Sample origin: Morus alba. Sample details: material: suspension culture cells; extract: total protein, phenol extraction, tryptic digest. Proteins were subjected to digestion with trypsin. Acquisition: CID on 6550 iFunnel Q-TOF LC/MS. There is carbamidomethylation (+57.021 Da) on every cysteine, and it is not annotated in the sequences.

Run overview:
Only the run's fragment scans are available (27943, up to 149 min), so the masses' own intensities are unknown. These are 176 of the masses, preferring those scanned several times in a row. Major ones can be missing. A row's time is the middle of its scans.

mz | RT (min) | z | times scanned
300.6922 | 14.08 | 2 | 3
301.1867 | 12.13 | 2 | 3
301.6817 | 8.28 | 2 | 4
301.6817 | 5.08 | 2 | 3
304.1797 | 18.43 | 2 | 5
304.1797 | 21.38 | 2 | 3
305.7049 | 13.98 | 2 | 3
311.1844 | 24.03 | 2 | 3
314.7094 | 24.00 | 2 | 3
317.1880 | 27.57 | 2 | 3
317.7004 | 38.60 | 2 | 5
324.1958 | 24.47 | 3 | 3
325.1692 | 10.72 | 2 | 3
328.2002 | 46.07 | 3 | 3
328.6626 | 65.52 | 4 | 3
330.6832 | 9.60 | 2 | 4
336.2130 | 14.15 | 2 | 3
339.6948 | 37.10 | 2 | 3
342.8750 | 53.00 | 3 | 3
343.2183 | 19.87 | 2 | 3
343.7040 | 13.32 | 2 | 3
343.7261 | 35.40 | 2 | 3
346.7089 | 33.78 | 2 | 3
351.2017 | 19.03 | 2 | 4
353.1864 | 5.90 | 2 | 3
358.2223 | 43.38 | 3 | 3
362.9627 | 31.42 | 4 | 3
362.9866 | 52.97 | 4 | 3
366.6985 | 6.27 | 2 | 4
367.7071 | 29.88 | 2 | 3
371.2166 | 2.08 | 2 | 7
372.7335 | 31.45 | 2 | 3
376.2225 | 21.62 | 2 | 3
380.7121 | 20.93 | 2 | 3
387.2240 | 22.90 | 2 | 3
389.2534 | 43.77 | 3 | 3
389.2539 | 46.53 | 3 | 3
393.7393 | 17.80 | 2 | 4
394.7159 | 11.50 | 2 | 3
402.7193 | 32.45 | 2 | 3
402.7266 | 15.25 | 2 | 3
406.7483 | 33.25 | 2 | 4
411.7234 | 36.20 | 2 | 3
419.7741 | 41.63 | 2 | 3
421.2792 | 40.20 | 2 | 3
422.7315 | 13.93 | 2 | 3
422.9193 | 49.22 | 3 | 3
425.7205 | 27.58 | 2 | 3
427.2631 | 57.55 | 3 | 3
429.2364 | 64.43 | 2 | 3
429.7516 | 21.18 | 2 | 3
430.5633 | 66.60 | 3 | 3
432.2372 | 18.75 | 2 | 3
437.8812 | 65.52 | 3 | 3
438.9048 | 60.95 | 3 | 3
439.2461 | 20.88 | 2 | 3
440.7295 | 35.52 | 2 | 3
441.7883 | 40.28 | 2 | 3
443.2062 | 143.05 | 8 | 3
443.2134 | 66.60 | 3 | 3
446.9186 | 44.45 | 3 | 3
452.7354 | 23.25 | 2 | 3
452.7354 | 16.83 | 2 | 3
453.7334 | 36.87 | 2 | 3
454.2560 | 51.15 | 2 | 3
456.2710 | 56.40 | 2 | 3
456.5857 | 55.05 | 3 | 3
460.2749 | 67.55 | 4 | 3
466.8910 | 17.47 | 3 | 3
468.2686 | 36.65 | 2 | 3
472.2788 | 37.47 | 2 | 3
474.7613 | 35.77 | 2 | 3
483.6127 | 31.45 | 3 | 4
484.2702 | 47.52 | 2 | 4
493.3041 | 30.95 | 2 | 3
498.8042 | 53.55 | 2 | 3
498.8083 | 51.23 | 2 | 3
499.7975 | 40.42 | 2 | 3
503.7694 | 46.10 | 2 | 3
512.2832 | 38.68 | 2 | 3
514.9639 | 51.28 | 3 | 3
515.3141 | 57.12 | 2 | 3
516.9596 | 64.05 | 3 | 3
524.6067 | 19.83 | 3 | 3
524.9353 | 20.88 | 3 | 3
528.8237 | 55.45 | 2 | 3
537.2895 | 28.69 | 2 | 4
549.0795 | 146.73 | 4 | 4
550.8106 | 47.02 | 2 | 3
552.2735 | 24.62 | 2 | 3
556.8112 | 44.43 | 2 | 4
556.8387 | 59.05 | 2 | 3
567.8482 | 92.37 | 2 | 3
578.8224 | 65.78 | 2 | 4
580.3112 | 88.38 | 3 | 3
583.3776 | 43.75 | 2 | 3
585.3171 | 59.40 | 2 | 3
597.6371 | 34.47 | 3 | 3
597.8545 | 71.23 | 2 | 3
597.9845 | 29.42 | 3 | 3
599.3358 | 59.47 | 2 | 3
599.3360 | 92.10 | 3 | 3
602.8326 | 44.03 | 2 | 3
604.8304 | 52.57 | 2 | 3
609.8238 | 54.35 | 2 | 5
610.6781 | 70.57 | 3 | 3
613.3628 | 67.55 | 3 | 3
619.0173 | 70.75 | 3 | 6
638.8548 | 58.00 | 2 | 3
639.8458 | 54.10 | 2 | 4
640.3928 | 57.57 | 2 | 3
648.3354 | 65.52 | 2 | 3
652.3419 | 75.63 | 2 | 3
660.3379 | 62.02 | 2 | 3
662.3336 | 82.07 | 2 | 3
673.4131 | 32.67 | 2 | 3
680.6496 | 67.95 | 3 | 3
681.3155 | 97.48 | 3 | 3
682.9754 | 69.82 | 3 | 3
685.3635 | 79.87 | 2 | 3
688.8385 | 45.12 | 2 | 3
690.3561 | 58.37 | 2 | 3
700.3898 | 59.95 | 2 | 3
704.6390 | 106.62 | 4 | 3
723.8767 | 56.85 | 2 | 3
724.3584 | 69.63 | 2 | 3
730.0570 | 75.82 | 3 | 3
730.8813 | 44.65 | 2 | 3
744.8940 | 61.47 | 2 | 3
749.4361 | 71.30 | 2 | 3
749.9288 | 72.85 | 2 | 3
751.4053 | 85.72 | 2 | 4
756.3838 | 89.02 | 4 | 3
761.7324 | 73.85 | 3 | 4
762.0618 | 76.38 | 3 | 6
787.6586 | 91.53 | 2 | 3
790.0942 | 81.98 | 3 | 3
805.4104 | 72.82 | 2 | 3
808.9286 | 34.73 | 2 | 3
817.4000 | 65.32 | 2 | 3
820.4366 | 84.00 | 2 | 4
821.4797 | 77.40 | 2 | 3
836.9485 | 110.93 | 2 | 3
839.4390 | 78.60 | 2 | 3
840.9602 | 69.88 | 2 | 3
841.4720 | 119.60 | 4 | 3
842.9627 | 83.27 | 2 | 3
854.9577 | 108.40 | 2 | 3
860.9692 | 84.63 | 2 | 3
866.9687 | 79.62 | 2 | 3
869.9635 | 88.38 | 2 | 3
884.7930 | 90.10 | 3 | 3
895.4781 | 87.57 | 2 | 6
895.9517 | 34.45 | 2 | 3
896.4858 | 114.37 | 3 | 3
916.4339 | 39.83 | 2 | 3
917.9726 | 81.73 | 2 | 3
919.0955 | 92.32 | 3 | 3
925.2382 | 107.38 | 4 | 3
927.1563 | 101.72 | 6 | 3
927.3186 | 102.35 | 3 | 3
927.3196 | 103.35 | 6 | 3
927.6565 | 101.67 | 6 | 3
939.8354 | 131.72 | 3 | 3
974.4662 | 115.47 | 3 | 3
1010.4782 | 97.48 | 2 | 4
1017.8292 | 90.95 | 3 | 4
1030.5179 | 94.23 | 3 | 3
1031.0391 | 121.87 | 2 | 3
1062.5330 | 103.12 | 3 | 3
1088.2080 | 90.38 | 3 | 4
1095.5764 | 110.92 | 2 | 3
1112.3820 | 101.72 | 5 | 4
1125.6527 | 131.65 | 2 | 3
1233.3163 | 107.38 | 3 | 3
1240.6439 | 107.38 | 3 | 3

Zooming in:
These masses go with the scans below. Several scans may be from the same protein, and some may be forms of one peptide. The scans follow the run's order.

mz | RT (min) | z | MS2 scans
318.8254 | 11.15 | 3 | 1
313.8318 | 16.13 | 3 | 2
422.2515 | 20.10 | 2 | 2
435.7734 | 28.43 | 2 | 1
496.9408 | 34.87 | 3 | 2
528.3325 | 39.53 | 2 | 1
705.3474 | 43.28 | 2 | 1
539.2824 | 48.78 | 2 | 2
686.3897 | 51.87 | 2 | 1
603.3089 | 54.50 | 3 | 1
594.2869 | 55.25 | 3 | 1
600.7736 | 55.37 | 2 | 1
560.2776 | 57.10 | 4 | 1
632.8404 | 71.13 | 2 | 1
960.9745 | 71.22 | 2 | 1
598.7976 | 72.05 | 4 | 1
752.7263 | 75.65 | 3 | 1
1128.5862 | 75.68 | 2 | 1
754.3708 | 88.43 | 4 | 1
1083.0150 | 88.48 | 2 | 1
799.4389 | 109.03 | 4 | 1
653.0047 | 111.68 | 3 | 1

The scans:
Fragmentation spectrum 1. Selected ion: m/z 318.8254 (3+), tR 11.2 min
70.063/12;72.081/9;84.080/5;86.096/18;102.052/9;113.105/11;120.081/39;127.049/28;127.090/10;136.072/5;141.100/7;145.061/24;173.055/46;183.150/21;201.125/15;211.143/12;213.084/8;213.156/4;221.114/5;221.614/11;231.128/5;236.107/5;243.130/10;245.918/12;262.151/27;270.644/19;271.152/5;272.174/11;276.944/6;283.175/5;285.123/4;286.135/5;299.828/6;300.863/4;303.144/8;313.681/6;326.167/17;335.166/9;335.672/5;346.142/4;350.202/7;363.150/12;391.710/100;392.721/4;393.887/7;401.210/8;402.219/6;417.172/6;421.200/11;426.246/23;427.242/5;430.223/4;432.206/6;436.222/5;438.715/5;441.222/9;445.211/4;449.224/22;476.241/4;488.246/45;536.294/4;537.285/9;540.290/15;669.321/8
Peak identities: no ion series assigned
Peptide matches: no peptide assigned

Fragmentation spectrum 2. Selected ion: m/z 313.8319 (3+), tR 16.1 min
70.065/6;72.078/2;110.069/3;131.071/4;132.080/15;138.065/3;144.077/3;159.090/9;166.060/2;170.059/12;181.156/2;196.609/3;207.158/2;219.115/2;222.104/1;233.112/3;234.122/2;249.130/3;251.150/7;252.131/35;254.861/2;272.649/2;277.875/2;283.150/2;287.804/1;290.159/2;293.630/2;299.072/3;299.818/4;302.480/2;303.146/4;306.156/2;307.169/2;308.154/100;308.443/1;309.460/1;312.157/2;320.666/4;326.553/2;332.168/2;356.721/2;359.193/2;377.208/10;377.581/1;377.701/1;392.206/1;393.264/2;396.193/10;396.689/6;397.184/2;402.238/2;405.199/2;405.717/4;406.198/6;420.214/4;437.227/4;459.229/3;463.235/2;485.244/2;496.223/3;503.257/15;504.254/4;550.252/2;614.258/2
Peak identities: precursor-NH3+++ (308.15); y5++ (252.13); y5 (503.26); y7++ (377.21); imm. W (159.09); internal IH (251.15); imm. P (70.07); y4 (406.20); y6++ (320.67); b3 (437.23); imm. H (110.07); y5-H2O (485.24); b3++ (219.12)
Peptide matches: {"WIHPSSGR": "probable, 95%"}

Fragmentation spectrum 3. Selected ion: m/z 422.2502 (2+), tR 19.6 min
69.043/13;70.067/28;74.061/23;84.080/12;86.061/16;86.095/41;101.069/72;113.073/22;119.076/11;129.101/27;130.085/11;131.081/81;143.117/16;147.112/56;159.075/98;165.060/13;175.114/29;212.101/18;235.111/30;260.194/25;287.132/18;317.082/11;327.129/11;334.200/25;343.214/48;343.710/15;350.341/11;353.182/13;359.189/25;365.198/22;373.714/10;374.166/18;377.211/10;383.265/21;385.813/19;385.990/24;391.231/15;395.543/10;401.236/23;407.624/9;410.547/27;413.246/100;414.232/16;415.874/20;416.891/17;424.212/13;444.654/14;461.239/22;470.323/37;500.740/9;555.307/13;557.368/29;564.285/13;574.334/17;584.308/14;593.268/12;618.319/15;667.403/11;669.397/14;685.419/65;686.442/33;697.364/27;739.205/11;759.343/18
Peak identities: precursor-H2O++ (413.25); b2 (159.08); a2 (131.08); imm. Q (101.07); y6 (685.42); y1 (147.11); y6++ (343.21); imm. L/I (86.10); y4 (470.32); y5 (557.37); imm. P (70.07); y1-H2O (129.10); y2 (260.19); b3 (287.13); b4 (374.17); b6 (584.31); imm. K-NH3 (84.08); y6-H2O (667.40); y1-NH3 (130.09)
Peptide matches: {"GTQSPIIK": "probable, 95%"}

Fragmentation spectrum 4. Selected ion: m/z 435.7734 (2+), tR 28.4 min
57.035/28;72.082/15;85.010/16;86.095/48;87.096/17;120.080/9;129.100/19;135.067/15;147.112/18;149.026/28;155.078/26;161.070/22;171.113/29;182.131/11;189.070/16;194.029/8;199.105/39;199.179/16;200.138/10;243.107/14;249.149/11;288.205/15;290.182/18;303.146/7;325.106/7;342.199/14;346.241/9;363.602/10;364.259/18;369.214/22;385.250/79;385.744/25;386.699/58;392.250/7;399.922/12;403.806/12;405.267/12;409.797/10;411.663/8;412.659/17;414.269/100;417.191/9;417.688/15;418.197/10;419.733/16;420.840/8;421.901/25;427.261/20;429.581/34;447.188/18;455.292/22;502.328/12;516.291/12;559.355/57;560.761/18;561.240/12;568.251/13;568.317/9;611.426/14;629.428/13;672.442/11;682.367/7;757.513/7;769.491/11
Peak identities: y7++ (385.25); y5 (559.36); imm. L/I (86.10); b2 (199.11); a2 (171.11); b4 (369.21); precursor-NH3++ (427.26); y1 (147.11); y4 (502.33); y7 (769.49); y6 (672.44); y2-H2O (200.14)
Peptide matches: {"TPLGIK[+43.0058]AK": "probable, 85%"}

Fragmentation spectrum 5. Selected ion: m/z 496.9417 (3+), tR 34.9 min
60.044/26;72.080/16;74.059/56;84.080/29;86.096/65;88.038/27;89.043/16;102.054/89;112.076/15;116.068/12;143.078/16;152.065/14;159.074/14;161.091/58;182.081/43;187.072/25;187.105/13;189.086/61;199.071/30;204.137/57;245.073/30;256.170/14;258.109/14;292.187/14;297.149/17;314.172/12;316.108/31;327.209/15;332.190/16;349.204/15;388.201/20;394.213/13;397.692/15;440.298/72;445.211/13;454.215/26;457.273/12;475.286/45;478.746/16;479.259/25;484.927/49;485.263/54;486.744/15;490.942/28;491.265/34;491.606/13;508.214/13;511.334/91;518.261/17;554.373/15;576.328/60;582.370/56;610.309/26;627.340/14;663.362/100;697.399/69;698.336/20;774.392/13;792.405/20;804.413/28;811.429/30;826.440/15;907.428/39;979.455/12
Peak identities: no ion series assigned
Peptide matches: not identified

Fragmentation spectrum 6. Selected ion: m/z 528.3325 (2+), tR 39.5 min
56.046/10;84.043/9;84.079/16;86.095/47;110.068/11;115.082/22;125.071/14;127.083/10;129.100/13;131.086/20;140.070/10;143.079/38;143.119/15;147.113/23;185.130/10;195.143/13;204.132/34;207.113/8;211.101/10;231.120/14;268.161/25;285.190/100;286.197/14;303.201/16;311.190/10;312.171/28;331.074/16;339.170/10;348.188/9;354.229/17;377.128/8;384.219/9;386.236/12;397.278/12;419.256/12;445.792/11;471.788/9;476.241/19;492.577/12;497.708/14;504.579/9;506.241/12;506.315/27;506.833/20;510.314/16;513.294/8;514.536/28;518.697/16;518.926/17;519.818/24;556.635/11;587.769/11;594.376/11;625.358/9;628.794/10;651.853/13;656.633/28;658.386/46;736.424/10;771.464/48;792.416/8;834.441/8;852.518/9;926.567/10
Peak identities: b2 (285.19); y8 (771.46); imm. L/I (86.10); y7 (658.39); y2 (204.13); b2-NH3 (268.16); precursor-NH3++ (519.82); y1 (147.11); y3 (303.20); y1-H2O (129.10); y8++ (386.24); b7-NH3 (736.42); y9++ (471.79); b8 (852.52); internal QGVV (384.22); imm. Q-NH3 (84.04)
Peptide matches: {"LK[+43.0058]IAQGVVGK": "probable, 90%"}

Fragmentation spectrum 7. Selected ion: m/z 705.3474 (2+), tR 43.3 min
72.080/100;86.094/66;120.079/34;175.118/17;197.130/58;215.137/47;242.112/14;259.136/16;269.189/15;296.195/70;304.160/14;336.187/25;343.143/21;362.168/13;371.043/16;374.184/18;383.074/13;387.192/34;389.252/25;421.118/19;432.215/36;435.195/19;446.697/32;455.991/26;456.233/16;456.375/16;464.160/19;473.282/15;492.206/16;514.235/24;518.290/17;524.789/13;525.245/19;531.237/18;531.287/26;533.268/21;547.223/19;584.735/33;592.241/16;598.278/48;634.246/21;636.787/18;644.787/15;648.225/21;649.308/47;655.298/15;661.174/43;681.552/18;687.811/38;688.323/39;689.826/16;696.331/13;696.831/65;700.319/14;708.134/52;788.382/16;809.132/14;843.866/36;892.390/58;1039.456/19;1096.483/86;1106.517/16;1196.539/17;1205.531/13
Peak identities: imm. V (72.08); y9 (1096.48); b3-H2O (296.20); imm. L/I (86.09); precursor-NH3++ (696.83); y7 (892.39); b2-H2O (197.13); y10++ (598.28); b2 (215.14); y3 (432.22); imm. F (120.08); y7++ (446.70); y4 (531.29); y8 (1039.46); b5 (518.29); y1 (175.12); b10 (1106.52); y2 (304.16); precursor-H2O++ (696.33)
Peptide matches: {"ITVGFCSNVQER": "secure, 99%"}

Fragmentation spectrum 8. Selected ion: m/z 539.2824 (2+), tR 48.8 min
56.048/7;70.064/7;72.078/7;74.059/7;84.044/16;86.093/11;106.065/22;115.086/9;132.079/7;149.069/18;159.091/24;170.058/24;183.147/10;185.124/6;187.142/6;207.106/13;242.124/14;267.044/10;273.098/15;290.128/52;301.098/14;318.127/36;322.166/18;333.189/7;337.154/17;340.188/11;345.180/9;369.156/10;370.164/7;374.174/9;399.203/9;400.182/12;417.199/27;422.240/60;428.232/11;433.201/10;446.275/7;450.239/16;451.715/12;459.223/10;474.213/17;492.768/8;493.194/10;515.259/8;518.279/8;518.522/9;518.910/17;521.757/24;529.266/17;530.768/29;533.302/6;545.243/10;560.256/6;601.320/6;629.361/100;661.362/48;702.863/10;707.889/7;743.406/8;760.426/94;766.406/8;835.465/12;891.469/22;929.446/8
Peak identities: y8 (760.43); a2 (290.13); y7 (661.36); b2 (318.13); precursor-NH3++ (530.77); b3 (417.20); imm. W (159.09); y9 (891.47); b4 (474.21); y8-NH3 (743.41); y3 (333.19); y4 (446.28); imm. T (74.06); imm. V (72.08); y5 (533.30)
Peptide matches: {"WMVGASIGTR": "secure, 99%"}

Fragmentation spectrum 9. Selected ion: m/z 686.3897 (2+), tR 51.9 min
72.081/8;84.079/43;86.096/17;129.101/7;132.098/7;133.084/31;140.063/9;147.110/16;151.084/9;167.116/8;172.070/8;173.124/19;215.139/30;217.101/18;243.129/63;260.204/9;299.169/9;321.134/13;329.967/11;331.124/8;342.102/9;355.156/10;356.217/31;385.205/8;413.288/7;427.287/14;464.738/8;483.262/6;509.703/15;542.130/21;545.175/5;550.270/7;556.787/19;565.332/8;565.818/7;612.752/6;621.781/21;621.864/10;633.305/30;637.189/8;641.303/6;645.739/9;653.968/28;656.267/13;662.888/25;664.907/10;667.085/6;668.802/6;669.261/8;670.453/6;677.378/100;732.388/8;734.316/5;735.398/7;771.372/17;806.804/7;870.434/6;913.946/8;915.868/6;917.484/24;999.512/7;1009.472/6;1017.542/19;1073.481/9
Peak identities: precursor-H2O++ (677.38); b2 (243.13); imm. K-NH3 (84.08); b3 (356.22); a2 (215.14); y8 (917.48); b10++ (556.79); imm. L/I (86.10); y1 (147.11); y11++ (621.86); imm. V (72.08); y6 (732.39); y10++ (565.33); b9 (999.51); y1-H2O (129.10); b8 (870.43)
Peptide matches: {"ELLVGKDDELLK": "secure, 99%"}

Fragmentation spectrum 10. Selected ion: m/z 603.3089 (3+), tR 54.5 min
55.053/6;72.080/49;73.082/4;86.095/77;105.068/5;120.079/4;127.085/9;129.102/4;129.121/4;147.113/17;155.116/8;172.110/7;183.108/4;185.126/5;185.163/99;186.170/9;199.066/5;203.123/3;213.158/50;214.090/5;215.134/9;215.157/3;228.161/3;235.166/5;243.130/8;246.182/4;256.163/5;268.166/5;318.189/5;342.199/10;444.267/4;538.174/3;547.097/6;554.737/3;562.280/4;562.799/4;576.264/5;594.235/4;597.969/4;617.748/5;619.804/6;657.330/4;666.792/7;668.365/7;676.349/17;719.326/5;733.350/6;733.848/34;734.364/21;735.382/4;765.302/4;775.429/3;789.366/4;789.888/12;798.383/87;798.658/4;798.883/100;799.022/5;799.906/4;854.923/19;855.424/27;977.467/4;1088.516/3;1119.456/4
Peak identities: y14++ isotope (798.88); a2 (185.16); y14++ (798.38); imm. L/I (86.10); b2 (213.16); imm. V (72.08); y13++ (733.85); y15++ isotope (855.42); y15++ (854.92); y1 (147.11); y12++ (676.35); b3 (342.20); y11++ (619.80); y14-H2O++ (789.37); y1-H2O (129.10); y2 (246.18); imm. F (120.08); y10++ (562.28); imm. V isotope (73.08)
Peptide matches: {"VIEDLDSDRDGFISVK": "secure, 99%"}

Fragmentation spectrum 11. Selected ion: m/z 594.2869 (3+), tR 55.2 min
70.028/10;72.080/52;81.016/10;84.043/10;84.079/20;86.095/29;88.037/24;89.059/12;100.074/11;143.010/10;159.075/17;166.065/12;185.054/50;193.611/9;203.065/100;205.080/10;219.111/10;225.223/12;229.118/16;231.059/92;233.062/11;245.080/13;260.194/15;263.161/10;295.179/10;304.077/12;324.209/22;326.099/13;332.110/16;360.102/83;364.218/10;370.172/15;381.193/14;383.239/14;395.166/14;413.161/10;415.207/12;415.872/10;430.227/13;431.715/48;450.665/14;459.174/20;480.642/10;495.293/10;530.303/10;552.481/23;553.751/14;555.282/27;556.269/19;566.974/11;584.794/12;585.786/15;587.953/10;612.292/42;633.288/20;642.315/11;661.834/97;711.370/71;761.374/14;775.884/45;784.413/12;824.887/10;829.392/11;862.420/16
Peak identities: a2 (203.07); y11++ (661.83); b2 (231.06); b3 (360.10); y12++ (711.37); imm. V (72.08); y7++ (431.72); y13++ (775.88); y10++ (612.29); imm. D (88.04); b4 (459.17); imm. K-NH3 (84.08); y5 (633.29); internal EV (229.12); y7 (862.42); a3 (332.11); y6++ (381.19); y6 (761.37); imm. E-H2O (84.04); y14-NH3++ (824.89)
Peptide matches: {"DDEVVDFVTKDDVER": "probable, 90%"}

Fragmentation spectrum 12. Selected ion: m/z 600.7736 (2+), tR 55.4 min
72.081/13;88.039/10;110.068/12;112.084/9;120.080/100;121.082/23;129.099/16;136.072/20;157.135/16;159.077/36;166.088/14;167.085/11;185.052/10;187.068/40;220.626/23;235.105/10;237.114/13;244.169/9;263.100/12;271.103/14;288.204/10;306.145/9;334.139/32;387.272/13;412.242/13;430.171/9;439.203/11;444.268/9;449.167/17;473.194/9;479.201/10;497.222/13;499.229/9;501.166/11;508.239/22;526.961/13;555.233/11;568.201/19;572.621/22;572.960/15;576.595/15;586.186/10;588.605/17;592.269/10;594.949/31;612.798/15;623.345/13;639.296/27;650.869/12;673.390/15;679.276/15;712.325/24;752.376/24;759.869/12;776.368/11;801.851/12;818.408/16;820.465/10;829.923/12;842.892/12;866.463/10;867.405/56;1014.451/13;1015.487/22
Peak identities: imm. F (120.08); y7 (867.41); b2 (187.07); a2 (159.08); b3 (334.14); y5 (639.30); y6 (752.38); imm. F isotope (121.08); b4 (449.17); imm. V (72.08); a1 (88.04); precursor-NH3++ (592.27); y8-NH3++ (499.23); a3 (306.15)
Peptide matches: {"DAFDLYDVDK": "probable, 90%"}

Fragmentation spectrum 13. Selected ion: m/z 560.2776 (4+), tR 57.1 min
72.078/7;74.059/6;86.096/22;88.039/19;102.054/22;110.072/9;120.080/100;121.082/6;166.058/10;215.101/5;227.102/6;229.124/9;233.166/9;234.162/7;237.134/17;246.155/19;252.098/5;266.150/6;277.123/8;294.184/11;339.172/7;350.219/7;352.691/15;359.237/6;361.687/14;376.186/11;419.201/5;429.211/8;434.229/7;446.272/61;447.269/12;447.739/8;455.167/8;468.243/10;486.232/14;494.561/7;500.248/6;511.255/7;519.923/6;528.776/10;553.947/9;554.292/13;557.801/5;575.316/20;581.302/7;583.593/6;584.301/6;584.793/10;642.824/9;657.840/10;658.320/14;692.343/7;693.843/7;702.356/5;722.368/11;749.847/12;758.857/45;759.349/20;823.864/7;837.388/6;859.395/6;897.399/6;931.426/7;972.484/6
Peak identities: imm. F (120.08); y4 (446.27); b14++ (758.86); imm. L/I (86.10); imm. E (102.05); y5 (575.32); imm. D (88.04); y2 (246.16); b2 (237.13); y6-H2O++ (352.69); b9++ (486.23); y6++ (361.69); b14-H2O++ (749.85); y6 (722.37); b11-NH3++ (584.79); imm. H (110.07); b8++ (429.21); b15-NH3++ (823.86); b17-H2O++ (931.43); b3 (350.22); b13-H2O++ (692.34); imm. V (72.08); y3 (359.24); imm. F isotope (121.08); imm. T (74.06); b11-H2O++ (584.30); b7-H2O (702.36); y7++ (419.20)
Peptide matches: {"VHLGDTPHNLTESDFESLAR": "secure, 99%"}

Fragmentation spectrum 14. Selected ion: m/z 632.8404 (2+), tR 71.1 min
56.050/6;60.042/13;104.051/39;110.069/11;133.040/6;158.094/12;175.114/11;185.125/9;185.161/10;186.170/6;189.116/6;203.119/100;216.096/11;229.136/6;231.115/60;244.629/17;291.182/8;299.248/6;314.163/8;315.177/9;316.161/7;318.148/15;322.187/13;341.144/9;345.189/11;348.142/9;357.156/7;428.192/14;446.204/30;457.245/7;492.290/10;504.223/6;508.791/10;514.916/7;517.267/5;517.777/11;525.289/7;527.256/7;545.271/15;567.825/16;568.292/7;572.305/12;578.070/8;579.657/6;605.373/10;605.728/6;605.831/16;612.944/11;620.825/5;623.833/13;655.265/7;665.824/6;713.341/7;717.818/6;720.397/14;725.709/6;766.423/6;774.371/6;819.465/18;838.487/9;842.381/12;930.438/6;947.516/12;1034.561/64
Peak identities: no ion series assigned
Peptide matches: no confident match

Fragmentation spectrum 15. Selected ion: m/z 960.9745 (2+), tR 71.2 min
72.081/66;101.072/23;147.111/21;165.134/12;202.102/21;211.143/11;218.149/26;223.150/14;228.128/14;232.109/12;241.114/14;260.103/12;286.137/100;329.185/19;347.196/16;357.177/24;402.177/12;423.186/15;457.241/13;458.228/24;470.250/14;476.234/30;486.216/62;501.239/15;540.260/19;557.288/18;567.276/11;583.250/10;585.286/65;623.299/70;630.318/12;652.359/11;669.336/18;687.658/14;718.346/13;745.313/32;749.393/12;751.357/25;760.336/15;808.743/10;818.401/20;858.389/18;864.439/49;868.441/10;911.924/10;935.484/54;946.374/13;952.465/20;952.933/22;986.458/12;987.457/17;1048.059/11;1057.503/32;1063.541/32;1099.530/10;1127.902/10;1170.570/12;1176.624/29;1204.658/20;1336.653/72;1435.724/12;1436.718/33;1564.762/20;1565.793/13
Peak identities: b3 (286.14); y11 (1336.65); y5 (623.30); imm. V (72.08); b6 (585.29); b5 (486.22); y8 (935.48); y7 (864.44); b10 (1057.50); b7 (745.31); y9 (1063.54); y4 (476.23); y10 (1176.62); y2 (218.15); y6 (751.36); y4-H2O (458.23); b4 (357.18); imm. Q (101.07); y1 (147.11); y14++ (818.40); precursor-NH3++ (952.47); y13 (1564.76); y3-H2O (329.19); a6 (557.29); b8 (858.39); y3 (347.20); y12 (1435.72); internal VC-CO (232.11); b9 (986.46); internal VC (260.10); b11 (1170.57); internal CIQ (402.18); b6-H2O (567.28)
Peptide matches: {"ADVAEVCIQALQFEEAK": "secure, 99%"}

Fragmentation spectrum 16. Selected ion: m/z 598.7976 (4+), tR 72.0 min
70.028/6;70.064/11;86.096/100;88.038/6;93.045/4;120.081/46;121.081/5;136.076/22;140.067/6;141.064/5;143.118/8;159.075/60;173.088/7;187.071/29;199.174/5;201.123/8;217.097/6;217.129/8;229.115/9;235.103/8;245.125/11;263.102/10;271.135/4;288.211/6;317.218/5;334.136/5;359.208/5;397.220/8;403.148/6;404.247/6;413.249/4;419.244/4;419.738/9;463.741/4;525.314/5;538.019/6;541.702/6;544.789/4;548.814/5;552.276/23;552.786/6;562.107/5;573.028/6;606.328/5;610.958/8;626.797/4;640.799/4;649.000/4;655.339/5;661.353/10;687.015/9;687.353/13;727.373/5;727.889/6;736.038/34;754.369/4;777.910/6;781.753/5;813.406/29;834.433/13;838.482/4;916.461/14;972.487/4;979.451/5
Peak identities: imm. L/I (86.10); a2 (159.08); imm. F (120.08); y19+++ (736.04); y7 (813.41); b2 (187.07); y19++++ (552.28); imm. Y (136.08); y15++ (834.43); y18+++ isotope (687.35); internal FD (263.10); y12-NH3++ (661.35); y18+++ (687.02); internal IS (201.12); a1 (88.04); b3 (334.14); y5 (655.34); y13++ (727.37); internal KNGL (413.25)
Peptide matches: {"DAFDLYDVDKNGLISAEELHK": "probable, 90%"}

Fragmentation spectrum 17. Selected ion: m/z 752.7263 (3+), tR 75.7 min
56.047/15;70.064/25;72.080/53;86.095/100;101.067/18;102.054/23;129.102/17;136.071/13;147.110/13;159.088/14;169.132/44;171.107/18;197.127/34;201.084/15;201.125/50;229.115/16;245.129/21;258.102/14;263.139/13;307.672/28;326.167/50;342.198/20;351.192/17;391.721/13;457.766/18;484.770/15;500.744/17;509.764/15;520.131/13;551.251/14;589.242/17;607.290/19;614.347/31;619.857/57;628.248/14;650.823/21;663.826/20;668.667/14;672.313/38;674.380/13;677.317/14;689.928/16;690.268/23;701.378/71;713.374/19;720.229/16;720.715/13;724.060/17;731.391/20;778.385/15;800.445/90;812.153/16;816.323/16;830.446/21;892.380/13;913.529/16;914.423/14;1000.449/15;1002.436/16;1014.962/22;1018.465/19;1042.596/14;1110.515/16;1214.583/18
Peak identities: imm. L/I (86.10); y8 (800.45); y7 (701.38); imm. V (72.08); internal PVE (326.17); y6 (614.35); imm. P (70.06); imm. E (102.05); internal VEL (342.20); b11 (1018.47); b13 (1214.58); y1-H2O (129.10); y7++ (351.19); y9 (913.53); b11-H2O (1000.45); y8-H2O++ (391.72); y1 (147.11)
Peptide matches: {"ALGSSEDSGTLPVELVSPAGELK": "probable, 90%"}

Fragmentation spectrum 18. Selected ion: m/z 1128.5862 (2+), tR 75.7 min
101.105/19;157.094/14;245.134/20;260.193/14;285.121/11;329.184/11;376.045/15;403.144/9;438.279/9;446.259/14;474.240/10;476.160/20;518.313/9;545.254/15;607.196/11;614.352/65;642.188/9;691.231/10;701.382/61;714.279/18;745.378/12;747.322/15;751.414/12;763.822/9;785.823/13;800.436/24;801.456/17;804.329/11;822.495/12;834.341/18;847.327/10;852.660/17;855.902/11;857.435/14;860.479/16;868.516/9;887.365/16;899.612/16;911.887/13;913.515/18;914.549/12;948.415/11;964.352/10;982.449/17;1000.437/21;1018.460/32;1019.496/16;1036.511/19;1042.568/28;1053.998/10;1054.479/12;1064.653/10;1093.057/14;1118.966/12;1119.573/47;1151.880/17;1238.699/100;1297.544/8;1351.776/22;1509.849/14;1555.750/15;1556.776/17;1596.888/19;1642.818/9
The same neutral mass as scan 17, in a different charge state and at about the same time. Recurring here: that scan's b11, y6, y7 and y8.
Peak identities: y12 (1238.70); y6 (614.35); y7 (701.38); precursor-H2O++ (1119.57); b11 (1018.46); y10 (1042.57); y8 (800.44); y13 (1351.78); y21++ (1036.51); y16 (1596.89); b10-H2O (887.37); b8 (747.32); b6 (545.25); y4 (446.26); y15 (1509.85); y2 (260.19); y22++ (1093.06); b4 (329.18); b9 (804.33); b17 (1642.82)
Peptide matches: {"ALGSSEDSGTLPVELVSPAGELK": "secure, 99%"}

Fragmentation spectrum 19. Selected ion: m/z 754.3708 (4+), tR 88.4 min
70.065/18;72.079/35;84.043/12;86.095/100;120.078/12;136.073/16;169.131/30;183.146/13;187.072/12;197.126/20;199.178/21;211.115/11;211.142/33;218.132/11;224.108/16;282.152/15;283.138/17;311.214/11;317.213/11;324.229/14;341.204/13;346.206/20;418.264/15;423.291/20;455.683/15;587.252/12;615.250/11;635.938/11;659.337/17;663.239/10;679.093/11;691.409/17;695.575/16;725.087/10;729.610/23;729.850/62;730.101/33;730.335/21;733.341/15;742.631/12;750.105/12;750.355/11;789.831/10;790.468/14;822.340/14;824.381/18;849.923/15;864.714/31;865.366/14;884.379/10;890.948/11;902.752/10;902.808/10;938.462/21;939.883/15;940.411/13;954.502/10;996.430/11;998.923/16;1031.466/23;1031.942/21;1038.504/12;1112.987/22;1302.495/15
Peak identities: imm. L/I (86.10); imm. V (72.08); a2 (169.13); y20++ (1031.47); y21++ (1112.99); b4 (423.29); b2 (197.13); imm. P (70.07); b7 (691.41); imm. Y (136.07); y4 (418.26); b8 (790.47); y8 (940.41); imm. E-H2O (84.04); precursor-NH3++++ (750.11); precursor-NH3++++ isotope (750.36); y3 (317.21)
Peptide matches: {"VPILPGNVYAINDALSAEGAADDYETGLK, carrying a potassium ion in place of a proton (+37.956 Da) at an undetermined site": "uncertain, 40%"}

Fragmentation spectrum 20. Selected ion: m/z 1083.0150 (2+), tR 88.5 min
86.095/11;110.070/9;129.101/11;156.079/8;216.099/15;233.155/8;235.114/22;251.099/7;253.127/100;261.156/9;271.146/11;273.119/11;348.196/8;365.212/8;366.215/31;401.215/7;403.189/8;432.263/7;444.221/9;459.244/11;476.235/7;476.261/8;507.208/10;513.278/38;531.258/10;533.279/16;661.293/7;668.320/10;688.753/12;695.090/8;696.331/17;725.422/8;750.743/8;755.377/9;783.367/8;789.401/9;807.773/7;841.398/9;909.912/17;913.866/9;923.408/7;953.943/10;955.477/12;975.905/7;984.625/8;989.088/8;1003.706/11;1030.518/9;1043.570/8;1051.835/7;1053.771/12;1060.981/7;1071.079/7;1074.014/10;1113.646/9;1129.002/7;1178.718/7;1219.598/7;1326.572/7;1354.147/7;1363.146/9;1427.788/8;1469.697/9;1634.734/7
Peak identities: y2 (253.13); y4 (513.28); y3 (366.22); b6 (696.33); b5 (533.28); internal SQ (216.10); y8 (955.48); internal SQG (273.12); imm. L/I (86.10); precursor-H2O++ (1074.01); y12 (1469.70); b2 (261.16); imm. H (110.07); b3 (348.20); b7 (783.37); y6 (725.42); y1 (156.08); b14-H2O (1634.73); y10 (1219.60)
Peptide matches: {"LFSQGYSYTYDDVIFLPH": "secure, 99%"}

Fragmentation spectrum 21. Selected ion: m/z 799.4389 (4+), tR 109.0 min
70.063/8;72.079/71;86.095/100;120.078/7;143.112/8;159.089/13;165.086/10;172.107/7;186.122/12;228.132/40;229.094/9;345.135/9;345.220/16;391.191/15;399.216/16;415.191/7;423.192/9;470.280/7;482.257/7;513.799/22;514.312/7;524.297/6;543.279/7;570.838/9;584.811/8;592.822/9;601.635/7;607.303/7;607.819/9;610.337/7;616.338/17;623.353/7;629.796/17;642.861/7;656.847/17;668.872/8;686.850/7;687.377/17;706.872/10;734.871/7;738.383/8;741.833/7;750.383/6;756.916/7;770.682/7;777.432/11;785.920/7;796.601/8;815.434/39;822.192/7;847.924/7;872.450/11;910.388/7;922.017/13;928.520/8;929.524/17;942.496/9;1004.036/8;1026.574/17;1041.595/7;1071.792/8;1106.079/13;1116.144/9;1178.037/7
Peak identities: imm. L/I (86.10); imm. V (72.08); b2 (228.13); y8 (815.43); y7 (687.38); y6 (616.34); y8-H2O++ (399.22); y3 (345.22); b3 (391.19); b8 (872.45); imm. P (70.06); y13-H2O++ (668.87); y9 (928.52); internal PGLDV (482.26); internal SQAQ (415.19); y10 (1041.60)
Peptide matches: {"LNYPGLDVIGGNVVTISQAQNLIQAGVDGLR": "probable, 90%"}

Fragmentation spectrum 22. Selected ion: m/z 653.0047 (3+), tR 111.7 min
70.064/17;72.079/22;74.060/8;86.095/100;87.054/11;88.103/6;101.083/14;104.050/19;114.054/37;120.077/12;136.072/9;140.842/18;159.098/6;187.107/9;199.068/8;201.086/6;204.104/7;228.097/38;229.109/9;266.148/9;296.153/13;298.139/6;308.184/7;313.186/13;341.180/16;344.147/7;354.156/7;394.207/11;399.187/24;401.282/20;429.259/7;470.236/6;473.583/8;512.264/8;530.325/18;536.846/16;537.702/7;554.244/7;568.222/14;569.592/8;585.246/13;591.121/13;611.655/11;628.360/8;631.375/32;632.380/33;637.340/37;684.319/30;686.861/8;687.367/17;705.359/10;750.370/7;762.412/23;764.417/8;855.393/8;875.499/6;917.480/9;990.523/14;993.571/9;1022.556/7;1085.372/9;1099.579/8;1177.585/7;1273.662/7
Peak identities: imm. L/I (86.10); b2 (228.10); y11++ (637.34); b1 (114.05); y5 (631.38); b6 (684.32); internal DVPS (399.19); y6 (762.41); imm. V (72.08); y3 (401.28); imm. M (104.05); y4 (530.33); imm. P (70.06); b3 (341.18); y8 (990.52); b5-NH3 (568.22); a3 (313.19); b5 (585.25); imm. N (87.05); internal SV (187.11); imm. T (74.06); y11 (1273.66); y7 (875.50)
Peptide matches: {"[+42.0106]-ANLEDVPSVDLMTELLR": "secure, 99%"}

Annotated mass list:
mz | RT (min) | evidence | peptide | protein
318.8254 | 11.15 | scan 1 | unlabelled | -
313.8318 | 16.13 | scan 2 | WIHPSSGR | adenylate kinase (W9RSI3)
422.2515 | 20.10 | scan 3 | GTQSPIIK | adenylate kinase (W9RSI3)
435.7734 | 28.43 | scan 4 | TPLGIK[+43.0058]AK | adenylate kinase (W9RSI3)
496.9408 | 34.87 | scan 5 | unlabelled | -
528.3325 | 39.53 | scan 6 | LK[+43.0058]IAQGVVGK | Inosine-5'-monophosphate dehydrogenase (W9RD41)
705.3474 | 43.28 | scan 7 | ITVGFCSNVQER | Gamma carbonic anhydrase-like 2 (W9QC98)
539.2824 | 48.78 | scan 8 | WMVGASIGTR | Inosine-5'-monophosphate dehydrogenase (W9RD41)
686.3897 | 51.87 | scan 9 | ELLVGKDDELLK | NAD(P)-binding domain-containing protein (W9SIH0)
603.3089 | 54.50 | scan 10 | VIEDLDSDRDGFISVK | Putative calcium-binding protein CML27 (W9R519)
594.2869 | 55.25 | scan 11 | DDEVVDFVTKDDVER | Inosine-5'-monophosphate dehydrogenase (W9RD41)
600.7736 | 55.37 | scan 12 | DAFDLYDVDK | Putative calcium-binding protein CML27 (W9R519)
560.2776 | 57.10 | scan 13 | VHLGDTPHNLTESDFESLAR | Vacuolar protein sorting-associated protein 4 (W9QRN7)
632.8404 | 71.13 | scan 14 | unlabelled | -
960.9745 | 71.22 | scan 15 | ADVAEVCIQALQFEEAK | NAD(P)-binding domain-containing protein (W9SIH0)
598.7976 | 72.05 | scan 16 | DAFDLYDVDKNGLISAEELHK | Putative calcium-binding protein CML27 (W9R519)
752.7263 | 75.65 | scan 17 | ALGSSEDSGTLPVELVSPAGELK | Probable 6-phosphogluconolactonase (W9QUG6)
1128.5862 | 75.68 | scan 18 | ALGSSEDSGTLPVELVSPAGELK | Probable 6-phosphogluconolactonase (W9QUG6)
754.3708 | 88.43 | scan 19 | VPILPGNVYAINDALSAEGAADDYETGLK, carrying a potassium ion in place of a proton (+37.956 Da) at an undetermined site (only a guess) | Probable 6-phosphogluconolactonase (W9QUG6), if the peptide is right
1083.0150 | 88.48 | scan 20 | LFSQGYSYTYDDVIFLPH | Inosine-5'-monophosphate dehydrogenase (W9RD41)
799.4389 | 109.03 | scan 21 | LNYPGLDVIGGNVVTISQAQNLIQAGVDGLR | Inosine-5'-monophosphate dehydrogenase (W9RD41)
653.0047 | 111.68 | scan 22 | [+42.0106]-ANLEDVPSVDLMTELLR | adenylate kinase (W9RSI3)

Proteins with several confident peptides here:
- Scans 2, 3, 4 and 22: 4 peptides of adenylate kinase (L484_002680, W9RSI3, Morus notabilis). These scans cover residues 2-18, 41-48, 70-77 and 155-162 of its 241 residues.
- Scans 6, 8, 11, 20 and 21: 5 peptides of Inosine-5'-monophosphate dehydrogenase (L484_019247, W9RD41, Morus notabilis). These scans cover residues 16-33, 200-214, 232-241, 280-310 and 423-432 of its 500 residues.
- Scans 9 and 15: 2 peptides of NAD(P)-binding domain-containing protein (L484_021269, W9SIH0, Morus notabilis). These scans cover residues 256-267 and 276-292 of its 323 residues.
- Scans 10, 12 and 16: 3 peptides of Putative calcium-binding protein CML27 (L484_017382, W9R519, Morus notabilis). These scans cover residues 64-79 and 99-119 of its 170 residues.